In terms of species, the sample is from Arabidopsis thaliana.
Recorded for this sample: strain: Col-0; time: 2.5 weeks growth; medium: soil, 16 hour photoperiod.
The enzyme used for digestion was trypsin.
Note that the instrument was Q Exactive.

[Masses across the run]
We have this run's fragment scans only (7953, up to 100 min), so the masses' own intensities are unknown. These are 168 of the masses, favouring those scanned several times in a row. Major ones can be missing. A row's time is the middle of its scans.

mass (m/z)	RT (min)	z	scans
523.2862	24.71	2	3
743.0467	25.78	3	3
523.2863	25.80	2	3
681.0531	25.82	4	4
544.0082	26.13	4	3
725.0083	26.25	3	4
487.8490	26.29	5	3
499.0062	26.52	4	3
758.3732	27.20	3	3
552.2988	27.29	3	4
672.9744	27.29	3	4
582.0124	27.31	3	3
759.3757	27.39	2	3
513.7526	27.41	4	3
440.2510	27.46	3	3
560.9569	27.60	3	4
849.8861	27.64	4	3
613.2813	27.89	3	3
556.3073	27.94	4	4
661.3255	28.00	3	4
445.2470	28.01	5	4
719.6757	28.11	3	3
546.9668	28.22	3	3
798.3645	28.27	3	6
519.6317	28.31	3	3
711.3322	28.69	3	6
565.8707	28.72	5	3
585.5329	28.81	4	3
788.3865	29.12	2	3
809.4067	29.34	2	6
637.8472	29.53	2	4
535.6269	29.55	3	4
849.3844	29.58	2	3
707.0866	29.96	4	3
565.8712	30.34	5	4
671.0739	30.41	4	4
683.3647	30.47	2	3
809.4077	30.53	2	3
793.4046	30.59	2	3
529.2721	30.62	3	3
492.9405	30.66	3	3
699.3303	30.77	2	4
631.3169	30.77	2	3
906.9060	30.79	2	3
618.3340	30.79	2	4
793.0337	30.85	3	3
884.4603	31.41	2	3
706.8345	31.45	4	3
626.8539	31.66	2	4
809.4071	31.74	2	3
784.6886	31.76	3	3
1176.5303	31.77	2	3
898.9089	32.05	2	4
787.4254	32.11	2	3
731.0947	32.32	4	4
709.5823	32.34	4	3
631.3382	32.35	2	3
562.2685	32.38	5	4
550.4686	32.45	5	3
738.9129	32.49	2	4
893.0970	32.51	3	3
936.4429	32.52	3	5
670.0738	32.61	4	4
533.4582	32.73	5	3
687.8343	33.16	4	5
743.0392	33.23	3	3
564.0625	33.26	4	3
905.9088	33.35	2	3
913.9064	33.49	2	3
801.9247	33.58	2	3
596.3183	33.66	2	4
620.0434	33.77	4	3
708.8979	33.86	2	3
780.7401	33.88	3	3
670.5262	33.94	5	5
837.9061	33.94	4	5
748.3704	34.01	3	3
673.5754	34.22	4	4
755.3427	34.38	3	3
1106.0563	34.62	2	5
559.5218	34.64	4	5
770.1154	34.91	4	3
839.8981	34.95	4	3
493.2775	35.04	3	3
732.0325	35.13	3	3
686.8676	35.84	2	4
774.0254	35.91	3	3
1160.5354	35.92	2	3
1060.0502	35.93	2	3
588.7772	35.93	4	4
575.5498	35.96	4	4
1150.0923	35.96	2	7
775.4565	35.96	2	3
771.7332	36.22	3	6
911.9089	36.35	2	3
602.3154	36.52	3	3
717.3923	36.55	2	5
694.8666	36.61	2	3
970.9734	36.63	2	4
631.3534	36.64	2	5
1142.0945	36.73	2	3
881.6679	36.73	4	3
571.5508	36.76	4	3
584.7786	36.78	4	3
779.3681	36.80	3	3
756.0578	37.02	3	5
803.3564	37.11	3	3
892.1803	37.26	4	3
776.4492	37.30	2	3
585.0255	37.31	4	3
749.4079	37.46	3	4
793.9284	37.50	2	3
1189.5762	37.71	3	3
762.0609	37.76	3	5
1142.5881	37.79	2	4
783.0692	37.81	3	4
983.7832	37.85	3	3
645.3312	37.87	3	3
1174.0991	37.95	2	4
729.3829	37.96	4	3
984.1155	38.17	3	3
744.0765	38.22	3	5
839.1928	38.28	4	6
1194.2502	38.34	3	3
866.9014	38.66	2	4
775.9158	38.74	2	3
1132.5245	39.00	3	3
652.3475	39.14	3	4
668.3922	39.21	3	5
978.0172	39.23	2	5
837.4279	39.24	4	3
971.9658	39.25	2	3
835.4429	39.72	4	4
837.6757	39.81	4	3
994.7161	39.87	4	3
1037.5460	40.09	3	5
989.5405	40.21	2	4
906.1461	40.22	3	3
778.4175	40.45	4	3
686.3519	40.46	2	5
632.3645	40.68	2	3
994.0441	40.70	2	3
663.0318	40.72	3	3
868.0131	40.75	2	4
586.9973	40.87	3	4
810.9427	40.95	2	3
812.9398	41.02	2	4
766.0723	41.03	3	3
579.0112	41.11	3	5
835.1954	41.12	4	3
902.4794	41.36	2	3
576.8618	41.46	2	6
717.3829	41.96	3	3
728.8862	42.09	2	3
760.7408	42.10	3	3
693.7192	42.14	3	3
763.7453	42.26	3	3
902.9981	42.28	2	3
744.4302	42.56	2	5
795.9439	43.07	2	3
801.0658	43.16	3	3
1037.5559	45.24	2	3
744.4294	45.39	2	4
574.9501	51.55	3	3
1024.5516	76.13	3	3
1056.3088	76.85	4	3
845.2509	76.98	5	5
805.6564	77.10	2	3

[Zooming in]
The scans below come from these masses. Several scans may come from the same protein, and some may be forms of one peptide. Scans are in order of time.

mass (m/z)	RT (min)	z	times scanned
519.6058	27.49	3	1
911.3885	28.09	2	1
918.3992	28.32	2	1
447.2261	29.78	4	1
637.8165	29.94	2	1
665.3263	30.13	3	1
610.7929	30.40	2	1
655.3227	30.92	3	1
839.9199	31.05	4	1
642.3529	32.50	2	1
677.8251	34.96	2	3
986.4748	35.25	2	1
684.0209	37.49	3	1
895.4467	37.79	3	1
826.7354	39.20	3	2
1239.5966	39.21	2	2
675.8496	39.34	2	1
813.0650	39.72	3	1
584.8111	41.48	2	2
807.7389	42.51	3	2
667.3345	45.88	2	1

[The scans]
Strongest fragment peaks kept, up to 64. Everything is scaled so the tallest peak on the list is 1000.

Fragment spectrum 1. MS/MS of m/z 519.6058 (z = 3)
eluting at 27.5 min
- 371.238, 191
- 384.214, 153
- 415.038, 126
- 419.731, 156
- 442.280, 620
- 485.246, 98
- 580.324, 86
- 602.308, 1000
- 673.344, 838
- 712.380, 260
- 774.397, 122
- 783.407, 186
Putative IDs: {"FVHTLNATAC(+57.02)AVPR": "99%"}
Source protein: Serine--tRNA ligase, chloroplastic/mitochondrial (OVA7, Q8RWT8)
Ion assignments:
y3: 371.24
y4: 442.28
b4: 485.25
b5-H2O: 580.32
y5: 602.31
y6: 673.34
b6: 712.38
y7: 774.40
b7: 783.41

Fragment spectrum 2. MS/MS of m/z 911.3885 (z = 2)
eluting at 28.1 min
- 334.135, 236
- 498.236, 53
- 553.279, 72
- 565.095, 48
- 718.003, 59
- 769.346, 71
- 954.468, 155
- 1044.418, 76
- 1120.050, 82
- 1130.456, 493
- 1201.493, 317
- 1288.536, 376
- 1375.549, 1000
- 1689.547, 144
Putative IDs: {"FGEISSASNC(+57.02)TDYQSR": "90%"}
Source protein: Serine--tRNA ligase, chloroplastic/mitochondrial (OVA7, Q8RWT8)
Ion assignments:
b3: 334.14
y4: 553.28
y6: 769.35
y9: 1130.46
y10: 1201.49
y11: 1288.54
y12: 1375.55

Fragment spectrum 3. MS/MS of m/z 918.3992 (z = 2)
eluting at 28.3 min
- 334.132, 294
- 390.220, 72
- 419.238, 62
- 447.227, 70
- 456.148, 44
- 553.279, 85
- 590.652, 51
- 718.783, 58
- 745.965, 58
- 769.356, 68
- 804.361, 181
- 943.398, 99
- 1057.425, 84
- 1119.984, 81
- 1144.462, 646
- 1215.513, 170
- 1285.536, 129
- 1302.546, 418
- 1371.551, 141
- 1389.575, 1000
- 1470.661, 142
Against scan 2, the neutral mass is about 14.02 Da heavier. Shared peaks include that scan's y4 and y6. Shifted by that mass: scan 2's y9 to 1144.46, y10 to 1215.51, y11 to 1302.55, y12 to 1389.58.
Putative IDs: {"FGEISSASNC(+71.04)TDYQSR": "90%"}
Source protein: Serine--tRNA ligase, chloroplastic/mitochondrial (OVA7, Q8RWT8)
Ion assignments:
b4: 447.23
y4: 553.28
y6: 769.36
y7: 943.40
y9: 1144.46
y10: 1215.51
y11: 1302.55
y12-H2O: 1371.55
y12: 1389.58

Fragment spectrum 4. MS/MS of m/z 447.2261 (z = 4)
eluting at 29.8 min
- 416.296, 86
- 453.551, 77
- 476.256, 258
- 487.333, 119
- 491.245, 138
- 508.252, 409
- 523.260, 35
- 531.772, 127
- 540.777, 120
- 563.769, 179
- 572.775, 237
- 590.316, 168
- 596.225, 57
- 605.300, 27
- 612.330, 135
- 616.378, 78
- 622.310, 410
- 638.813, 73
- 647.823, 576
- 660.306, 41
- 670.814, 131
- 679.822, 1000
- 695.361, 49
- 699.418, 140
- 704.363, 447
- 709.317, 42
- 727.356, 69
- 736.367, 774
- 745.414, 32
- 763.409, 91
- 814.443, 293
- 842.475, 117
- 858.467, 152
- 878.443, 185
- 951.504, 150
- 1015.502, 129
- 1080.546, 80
Putative IDs: {"SGGLLDVEHDM(+15.99)EALKR": "99%"}
Source protein: Threonine synthase 1, chloroplastic (TS1, Q9S7B5)
Ion assignments:
y3: 416.30
y11^3: 453.55
y8-CH4SO^2: 476.26
y4: 487.33
y12^3: 491.25
y8^2: 508.25
y9-CH4SO^2: 540.78
y9-H2O^2: 563.77
y9^2: 572.78
y5: 616.38
y10^2: 622.31
y11-CH4SO^2: 647.82
y11-H2O^2: 670.81
y11^2: 679.82
y6-CH4SO: 699.42
y12-CH4SO^2: 704.36
y12-H2O^2: 727.36
y12^2: 736.37
y6-H2O: 745.41
y6: 763.41
y7-CH4SO: 814.44
y7: 878.44
y8-CH4SO: 951.50
y8: 1015.50
y9-CH4SO: 1080.55

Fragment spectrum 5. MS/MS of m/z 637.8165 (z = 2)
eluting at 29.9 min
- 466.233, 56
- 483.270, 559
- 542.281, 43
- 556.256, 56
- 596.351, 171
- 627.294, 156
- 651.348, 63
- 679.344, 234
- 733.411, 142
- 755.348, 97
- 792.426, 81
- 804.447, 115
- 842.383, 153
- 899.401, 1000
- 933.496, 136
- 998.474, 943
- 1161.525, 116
Putative IDs: {"LYVGSQAMSYR": "99%"}
Source protein: Actin-related protein 4 (ARP4, Q84M92)
Ion assignments:
y4: 556.26
y5: 627.29
y6: 755.35
y7: 842.38
y8: 899.40
y9: 998.47
y10: 1161.53
Probably co-isolated: DLLEAHIPPGGR (2+, m/z 637.85): y5 483.27, b5 542.28, y6 596.35, b6 679.34, y7 733.41, b7 792.43, y8 804.45, y9 933.50

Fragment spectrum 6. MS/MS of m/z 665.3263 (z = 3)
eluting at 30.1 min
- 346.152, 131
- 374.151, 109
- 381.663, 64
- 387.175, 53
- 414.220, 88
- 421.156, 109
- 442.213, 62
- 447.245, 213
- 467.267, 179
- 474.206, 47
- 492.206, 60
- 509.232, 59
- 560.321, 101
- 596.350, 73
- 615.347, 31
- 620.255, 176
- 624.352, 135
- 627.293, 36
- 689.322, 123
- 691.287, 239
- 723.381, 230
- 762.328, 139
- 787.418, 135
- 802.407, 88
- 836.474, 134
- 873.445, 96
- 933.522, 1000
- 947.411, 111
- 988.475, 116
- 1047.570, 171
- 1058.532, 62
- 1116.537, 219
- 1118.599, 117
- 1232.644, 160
Putative IDs: {"M(+15.99)VC(+71.04)AQAANANPLYLHYK": "70%"}
Source protein: Threonine synthase 1, chloroplastic (TS1, Q9S7B5), if the peptide is right
Ion assignments:
int C(+71.04)AQ: 374.15
b3: 421.16
y7^2: 467.27
y4: 560.32
b5: 620.26
int PLYLH: 624.35
b6-CH4SO: 627.29
b6: 691.29
y5: 723.38
b7: 762.33
y14^2: 787.42
y6: 836.47
y7: 933.52
b9: 947.41
y8: 1047.57
y9: 1118.60
y10: 1232.64

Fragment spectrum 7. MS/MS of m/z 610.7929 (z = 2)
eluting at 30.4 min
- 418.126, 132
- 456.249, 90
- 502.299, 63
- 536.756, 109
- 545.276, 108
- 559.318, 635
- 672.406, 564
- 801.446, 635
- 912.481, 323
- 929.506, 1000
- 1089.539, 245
Putative IDs: {"MC(+57.02)QELGLVDR": "99%"}
Source protein: Threonine synthase 1, chloroplastic (TS1, Q9S7B5)
Ion assignments:
y8-H2O^2: 456.25
y4: 502.30
y9-NH3^2: 536.76
y9^2: 545.28
y5: 559.32
y6: 672.41
y7: 801.45
y8-NH3: 912.48
y8: 929.51
y9: 1089.54

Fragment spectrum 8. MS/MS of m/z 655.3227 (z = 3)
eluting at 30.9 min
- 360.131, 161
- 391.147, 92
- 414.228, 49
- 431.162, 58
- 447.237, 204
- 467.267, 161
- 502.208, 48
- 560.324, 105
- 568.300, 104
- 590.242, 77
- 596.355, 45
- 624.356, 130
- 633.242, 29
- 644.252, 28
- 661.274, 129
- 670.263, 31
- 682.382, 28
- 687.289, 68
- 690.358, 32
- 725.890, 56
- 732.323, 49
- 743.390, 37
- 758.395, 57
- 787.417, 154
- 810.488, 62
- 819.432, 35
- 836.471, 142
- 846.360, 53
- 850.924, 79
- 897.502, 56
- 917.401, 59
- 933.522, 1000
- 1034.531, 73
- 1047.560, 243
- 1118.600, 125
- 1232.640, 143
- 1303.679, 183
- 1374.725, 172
Putative IDs: {"MVC(+57.02)AQAANANPLYLHYK": "99%"}
Source protein: Threonine synthase 1, chloroplastic (TS1, Q9S7B5)
Ion assignments:
b3: 391.15
y3: 447.24
y7^2: 467.27
y4: 560.32
b5: 590.24
int PLYLH: 624.36
b6-NH3: 644.25
b6: 661.27
b7: 732.32
y13-NH3^2: 743.39
y14^2: 787.42
y6-NH3: 819.43
y6: 836.47
b8: 846.36
b9: 917.40
y7: 933.52
y8: 1047.56
y9: 1118.60
y10: 1232.64
y11: 1303.68
y12: 1374.73

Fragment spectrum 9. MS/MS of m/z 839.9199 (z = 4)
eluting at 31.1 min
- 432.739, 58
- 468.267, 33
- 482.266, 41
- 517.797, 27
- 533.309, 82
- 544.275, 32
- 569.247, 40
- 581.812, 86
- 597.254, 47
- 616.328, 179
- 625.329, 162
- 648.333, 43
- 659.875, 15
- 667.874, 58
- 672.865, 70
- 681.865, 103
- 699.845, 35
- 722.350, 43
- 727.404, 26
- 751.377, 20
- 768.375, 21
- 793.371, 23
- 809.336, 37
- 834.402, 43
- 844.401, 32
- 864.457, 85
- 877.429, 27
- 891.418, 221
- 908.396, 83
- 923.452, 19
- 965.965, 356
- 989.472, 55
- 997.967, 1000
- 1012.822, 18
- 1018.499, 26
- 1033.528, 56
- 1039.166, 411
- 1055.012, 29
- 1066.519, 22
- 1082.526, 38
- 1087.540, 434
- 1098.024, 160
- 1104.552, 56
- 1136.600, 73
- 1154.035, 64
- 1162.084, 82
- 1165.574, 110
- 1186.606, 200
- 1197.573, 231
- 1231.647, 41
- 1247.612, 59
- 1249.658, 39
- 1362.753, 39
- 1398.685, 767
Putative IDs: {"LKDELQHVAQSIPNM(+15.99)THPDVPVGGEDSSAIR": "99%"}
Source protein: Serine--tRNA ligase, chloroplastic/mitochondrial (OVA7, Q8RWT8)
Ion assignments:
b7^2: 432.74
b8^2: 482.27
y5: 533.31
y11^2: 544.28
b10^2: 581.81
b11-H2O^2: 616.33
b11^2: 625.33
y6: 648.33
b12-H2O^2: 672.87
b12^2: 681.87
y14^2: 699.85
b6: 727.40
y15^2: 768.38
y8: 834.40
b7: 864.46
y25^3: 877.43
y9: 891.42
y19-CH4SO^2: 965.97
y19^2: 997.97
y29^3: 1039.17
y11: 1087.54
y21^2: 1098.02
y23-CH4SO^2: 1165.57
y12: 1186.61
y23^2: 1197.57
b11-H2O: 1231.65
b11: 1249.66
b12: 1362.75
y14: 1398.69

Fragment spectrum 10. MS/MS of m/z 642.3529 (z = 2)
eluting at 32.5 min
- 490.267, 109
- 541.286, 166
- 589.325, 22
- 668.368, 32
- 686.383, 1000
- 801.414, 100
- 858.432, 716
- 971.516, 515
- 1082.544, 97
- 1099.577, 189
Putative IDs: {"AIQIGDPVSIDR": "99%"}
Source protein: Threonine synthase 1, chloroplastic (TS1, Q9S7B5) (or a close relative)
Ion assignments:
y4: 490.27
y10-H2O^2: 541.29
y5: 589.33
y6-H2O: 668.37
y6: 686.38
y7: 801.41
y8: 858.43
y9: 971.52
y10-NH3: 1082.54
y10: 1099.58

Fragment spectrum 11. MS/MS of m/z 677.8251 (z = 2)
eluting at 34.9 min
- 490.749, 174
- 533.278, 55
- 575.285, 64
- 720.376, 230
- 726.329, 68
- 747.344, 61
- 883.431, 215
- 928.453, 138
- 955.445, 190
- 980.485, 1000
Putative IDs: {"STWPYGSGVWSK": "90%"}
Source protein: Threonine synthase 1, chloroplastic (TS1, Q9S7B5)
Ion assignments:
y9^2: 490.75
y7: 720.38
y8: 883.43
y9: 980.49

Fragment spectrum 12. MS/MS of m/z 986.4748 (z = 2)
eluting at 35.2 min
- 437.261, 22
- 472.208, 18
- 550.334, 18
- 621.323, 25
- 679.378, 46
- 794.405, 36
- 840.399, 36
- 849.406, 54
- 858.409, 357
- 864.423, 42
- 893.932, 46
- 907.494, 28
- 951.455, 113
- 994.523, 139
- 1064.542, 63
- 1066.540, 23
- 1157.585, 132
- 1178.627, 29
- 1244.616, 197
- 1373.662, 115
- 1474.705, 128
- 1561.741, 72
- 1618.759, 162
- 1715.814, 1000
Putative IDs: {"NAAPGSTESYSLDEIVYR": "90%"}
Source protein: Threonine synthase 1, chloroplastic (TS1, Q9S7B5)
Ion assignments:
int PGSTE: 472.21
y4: 550.33
y5: 679.38
y6: 794.41
y15-H2O^2: 849.41
y15^2: 858.41
y16^2: 893.93
y7: 907.49
y8: 994.52
y9: 1157.59
y10: 1244.62
y11: 1373.66
y12: 1474.71
y13: 1561.74
y14: 1618.76
y15: 1715.81

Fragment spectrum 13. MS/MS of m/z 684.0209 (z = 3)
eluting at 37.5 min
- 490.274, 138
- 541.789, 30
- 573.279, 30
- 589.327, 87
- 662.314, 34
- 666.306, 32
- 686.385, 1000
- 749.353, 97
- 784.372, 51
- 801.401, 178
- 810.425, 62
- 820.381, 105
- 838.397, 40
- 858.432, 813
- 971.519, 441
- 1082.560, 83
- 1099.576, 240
Against scan 10, this peptide measures about 766.35 Da heavier. Shared peaks include that scan's y5, y6, y8, y9 and y10.
Putative IDs: {"TASTTFASAIQIGDPVSIDR": "90%"}
Source protein: Threonine synthase 1, chloroplastic (TS1, Q9S7B5)
Ion assignments:
y5: 589.33
b7-H2O: 662.31
y6: 686.39
b8-H2O: 749.35
b9-H2O: 820.38
b9: 838.40
y8: 858.43
y9: 971.52
y10-NH3: 1082.56
y10: 1099.58

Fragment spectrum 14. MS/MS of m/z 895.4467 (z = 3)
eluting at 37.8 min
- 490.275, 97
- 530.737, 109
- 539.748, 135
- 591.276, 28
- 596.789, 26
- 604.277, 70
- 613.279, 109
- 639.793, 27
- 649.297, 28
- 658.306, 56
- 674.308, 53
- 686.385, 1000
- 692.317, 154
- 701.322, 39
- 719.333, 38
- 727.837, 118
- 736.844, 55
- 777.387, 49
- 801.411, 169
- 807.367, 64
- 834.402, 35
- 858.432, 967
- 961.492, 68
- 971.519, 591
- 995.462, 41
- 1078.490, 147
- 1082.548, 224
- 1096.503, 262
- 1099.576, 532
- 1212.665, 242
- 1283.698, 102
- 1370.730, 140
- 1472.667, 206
Against scan 13, this peptide measures about 634.28 Da heavier. Shared peaks include scan 13's y6, y8, y9 and y10. Moved by the same mass: that scan's b9 to 1472.67 (b14 here).
Putative IDs: {"DFKPM(+15.99)TASTTFASAIQIGDPVSIDR": "90%"}
Source protein: Threonine synthase 1, chloroplastic (TS1, Q9S7B5)
Ion assignments:
b10-H2O^2: 539.75
b11-H2O^2: 613.28
b12-NH3^2: 649.30
y6: 686.39
b13-H2O^2: 692.32
b13^2: 701.32
b14-H2O^2: 727.84
b14^2: 736.84
y7: 801.41
b7: 807.37
y8: 858.43
y9: 971.52
b10-H2O: 1078.49
y10-NH3: 1082.55
b10: 1096.50
y10: 1099.58
y11: 1212.67
y12: 1283.70
y13: 1370.73
b14: 1472.67

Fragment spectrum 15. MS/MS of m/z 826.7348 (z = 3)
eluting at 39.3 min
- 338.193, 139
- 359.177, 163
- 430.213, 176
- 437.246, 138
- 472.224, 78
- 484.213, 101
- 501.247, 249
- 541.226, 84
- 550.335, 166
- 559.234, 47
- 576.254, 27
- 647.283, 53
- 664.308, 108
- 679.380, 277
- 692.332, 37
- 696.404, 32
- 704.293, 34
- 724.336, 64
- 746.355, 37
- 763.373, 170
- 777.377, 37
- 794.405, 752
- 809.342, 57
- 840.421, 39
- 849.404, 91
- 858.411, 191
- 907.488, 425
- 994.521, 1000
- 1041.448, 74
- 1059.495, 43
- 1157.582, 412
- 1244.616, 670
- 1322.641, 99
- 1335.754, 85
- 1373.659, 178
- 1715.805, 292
Relative to scan 12, this peptide measures about 506.25 Da heavier. Shared peaks include scan 12's y6, y7, y8, y9, y10, y11, y15 and y15^2.
Putative IDs: {"YVPFNAAPGSTESYSLDEIVYR": "99%"}
Source protein: Threonine synthase 1, chloroplastic (TS1, Q9S7B5)
Ion assignments:
int PFNAA: 501.25
y4: 550.34
int PGSTES: 559.23
y5: 679.38
b7-NH3: 746.36
b7: 763.37
y6-NH3: 777.38
y6: 794.41
y15-H2O^2: 849.40
y15^2: 858.41
y7: 907.49
y8: 994.52
y9: 1157.58
y10: 1244.62
y11: 1373.66
y15: 1715.81

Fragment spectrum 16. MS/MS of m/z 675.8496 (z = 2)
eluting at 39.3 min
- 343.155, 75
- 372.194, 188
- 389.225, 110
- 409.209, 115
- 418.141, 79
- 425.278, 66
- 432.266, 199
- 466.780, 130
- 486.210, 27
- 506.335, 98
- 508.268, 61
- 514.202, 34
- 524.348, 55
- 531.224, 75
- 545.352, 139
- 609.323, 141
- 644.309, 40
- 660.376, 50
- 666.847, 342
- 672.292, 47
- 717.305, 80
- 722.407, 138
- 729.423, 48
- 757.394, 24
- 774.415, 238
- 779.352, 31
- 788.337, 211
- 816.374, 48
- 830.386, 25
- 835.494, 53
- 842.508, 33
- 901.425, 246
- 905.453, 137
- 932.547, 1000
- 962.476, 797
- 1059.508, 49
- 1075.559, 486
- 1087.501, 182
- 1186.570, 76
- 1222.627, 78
Putative IDs: {"QFLGMNDLWVK": "99%"}
Source protein: Threonine synthase 1, chloroplastic (TS1, Q9S7B5)
Ion assignments:
b3-NH3: 372.19
b3: 389.23
int GMND: 418.14
y3: 432.27
y4: 545.35
y5: 660.38
precursor-H2O^2: 666.85
y6-NH3: 757.39
y6: 774.42
b7-H2O: 788.34
b8-H2O: 901.43
y7: 905.45
y8: 962.48
y9: 1075.56
b9-H2O: 1087.50
b10-H2O: 1186.57
y10: 1222.63

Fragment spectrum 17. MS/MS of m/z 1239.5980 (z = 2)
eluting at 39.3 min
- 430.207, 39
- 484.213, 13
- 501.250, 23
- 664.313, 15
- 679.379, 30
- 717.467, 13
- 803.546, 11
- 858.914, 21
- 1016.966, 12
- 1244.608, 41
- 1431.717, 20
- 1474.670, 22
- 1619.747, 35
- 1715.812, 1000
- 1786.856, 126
The same neutral mass as scan 15, in a different charge state and at about the same time. Shared peaks include that scan's y5, y10 and y15.
Putative IDs: {"YVPFNAAPGSTESYSLDEIVYR": "60%"}
Source protein: Threonine synthase 1, chloroplastic (TS1, Q9S7B5), if the peptide is right
Ion assignments:
int PFNA: 430.21
y5: 679.38
y10: 1244.61
y15: 1715.81
y16: 1786.86

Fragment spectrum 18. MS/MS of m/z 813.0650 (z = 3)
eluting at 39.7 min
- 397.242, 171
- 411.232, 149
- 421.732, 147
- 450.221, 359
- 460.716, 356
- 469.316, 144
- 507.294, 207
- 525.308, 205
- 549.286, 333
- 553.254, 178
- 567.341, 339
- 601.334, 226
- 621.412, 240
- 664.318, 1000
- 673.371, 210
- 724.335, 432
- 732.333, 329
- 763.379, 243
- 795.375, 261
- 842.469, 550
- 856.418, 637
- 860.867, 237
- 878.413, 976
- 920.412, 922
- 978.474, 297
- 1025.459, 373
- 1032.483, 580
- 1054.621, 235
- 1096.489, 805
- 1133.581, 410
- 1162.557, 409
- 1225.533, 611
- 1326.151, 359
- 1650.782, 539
Putative IDs: {"AVFPSVIGAVDGVEAM(+15.99)DVDVDSTK": "90%"}
Source protein: Actin-related protein 4 (ARP4, Q84M92)
Ion assignments:
y4: 450.22
int PSVIGA: 525.31
y5: 549.29
b6: 601.33
y6: 664.32
y7: 763.38
b9: 842.47
y8: 878.41
y9: 1025.46
y10-CH4SO: 1032.48
y10: 1096.49
y11: 1225.53

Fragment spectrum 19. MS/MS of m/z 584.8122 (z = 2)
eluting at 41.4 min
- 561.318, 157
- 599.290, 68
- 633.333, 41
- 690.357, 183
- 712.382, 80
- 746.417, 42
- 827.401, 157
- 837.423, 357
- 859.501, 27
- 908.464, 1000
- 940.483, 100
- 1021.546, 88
Putative IDs: {"FLAFESWLR": "99%"}
Source protein: F13K23.5 protein (F13K23.5, Q9LPW9)
Ion assignments:
y4: 561.32
y5: 690.36
y6: 837.42
y7: 908.46
y8: 1021.55

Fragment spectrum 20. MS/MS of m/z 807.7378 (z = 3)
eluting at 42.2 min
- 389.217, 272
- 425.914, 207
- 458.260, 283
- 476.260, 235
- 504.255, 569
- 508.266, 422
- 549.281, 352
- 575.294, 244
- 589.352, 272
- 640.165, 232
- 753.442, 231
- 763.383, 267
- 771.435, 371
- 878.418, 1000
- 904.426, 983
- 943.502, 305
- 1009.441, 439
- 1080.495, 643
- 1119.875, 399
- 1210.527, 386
Compared with scan 18, the neutral mass is about 15.98 Da lighter. Shared peaks include that scan's y5, y7 and y8. Shifted by that mass: that scan's y10 to 1080.50.
Putative IDs: {"AVFPSVIGAVDGVEAMDVDVDSTK": "90%"}
Source protein: Actin-related protein 4 (ARP4, Q84M92)
Ion assignments:
y5: 549.28
b8-H2O: 753.44
y7: 763.38
b8: 771.44
y8: 878.42
y9: 1009.44
y10: 1080.50

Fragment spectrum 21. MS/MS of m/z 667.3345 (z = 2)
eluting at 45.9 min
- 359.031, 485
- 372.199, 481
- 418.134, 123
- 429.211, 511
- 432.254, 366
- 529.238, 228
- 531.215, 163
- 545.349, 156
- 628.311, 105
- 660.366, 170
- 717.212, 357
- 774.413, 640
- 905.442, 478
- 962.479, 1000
Against scan 16, this peptide measures about 17.03 Da lighter. Recurring here: scan 16's y4, y5, y6, y7 and y8. Moved by the same mass: scan 16's b3 to 372.20.
Putative IDs: {"(-17.03)-QFLGMNDLWVK": "99%"}
Source protein: Threonine synthase 1, chloroplastic (TS1, Q9S7B5)
Ion assignments:
b3: 372.20
b4: 429.21
y3: 432.25
int NDLW: 529.24
y4: 545.35
y5: 660.37
y6: 774.41
y7: 905.44
y8: 962.48

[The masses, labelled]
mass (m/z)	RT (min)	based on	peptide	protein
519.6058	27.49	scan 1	FVHTLNATAC(+57.02)AVPR	OVA7
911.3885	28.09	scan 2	FGEISSASNC(+57.02)TDYQSR	OVA7
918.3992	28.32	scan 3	FGEISSASNC(+71.04)TDYQSR	OVA7
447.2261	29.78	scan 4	SGGLLDVEHDM(+15.99)EALKR	TS1
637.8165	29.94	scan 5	LYVGSQAMSYR	ARP4
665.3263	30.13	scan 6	M(+15.99)VC(+71.04)AQAANANPLYLHYK (uncertain)	TS1, if the peptide is right
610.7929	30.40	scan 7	MC(+57.02)QELGLVDR	TS1
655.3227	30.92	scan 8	MVC(+57.02)AQAANANPLYLHYK	TS1
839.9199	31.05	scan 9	LKDELQHVAQSIPNM(+15.99)THPDVPVGGEDSSAIR	OVA7
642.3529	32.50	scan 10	AIQIGDPVSIDR	TS1 (or a close relative)
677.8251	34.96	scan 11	STWPYGSGVWSK	TS1
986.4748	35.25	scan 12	NAAPGSTESYSLDEIVYR	TS1
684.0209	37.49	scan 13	TASTTFASAIQIGDPVSIDR	TS1
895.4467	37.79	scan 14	DFKPM(+15.99)TASTTFASAIQIGDPVSIDR	TS1
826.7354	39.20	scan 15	YVPFNAAPGSTESYSLDEIVYR	TS1
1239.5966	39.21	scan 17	YVPFNAAPGSTESYSLDEIVYR (uncertain)	TS1, if the peptide is right
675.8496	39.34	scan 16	QFLGMNDLWVK	TS1
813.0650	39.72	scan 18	AVFPSVIGAVDGVEAM(+15.99)DVDVDSTK	ARP4
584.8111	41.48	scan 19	FLAFESWLR	F13K23.5
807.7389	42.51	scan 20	AVFPSVIGAVDGVEAMDVDVDSTK	ARP4
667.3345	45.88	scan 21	(-17.03)-QFLGMNDLWVK	TS1

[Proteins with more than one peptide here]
- Scans 1, 2, 3 and 9: 3 peptides of Serine--tRNA ligase, chloroplastic/mitochondrial (OVA7, Q8RWT8). These scans cover residues 168-198, 421-436 and 464-477 of its 514 residues.
- Scans 4, 7, 8, 10, 11, 12, 13, 14, 15, 16 and 21: 10 peptides of Threonine synthase 1, chloroplastic (TS1, Q9S7B5). These scans cover residues 83-104, 107-122, 139-150, 182-192, 349-358, 362-378 and 383-407 of its 526 residues. 1 of the peptides could also come from a close relative. Scans 6 and 17 may belong here too.
- Scans 5, 18 and 20: 2 peptides of Actin-related protein 4 (ARP4, Q84M92). These scans cover residues 31-54 and 75-85 of its 441 residues.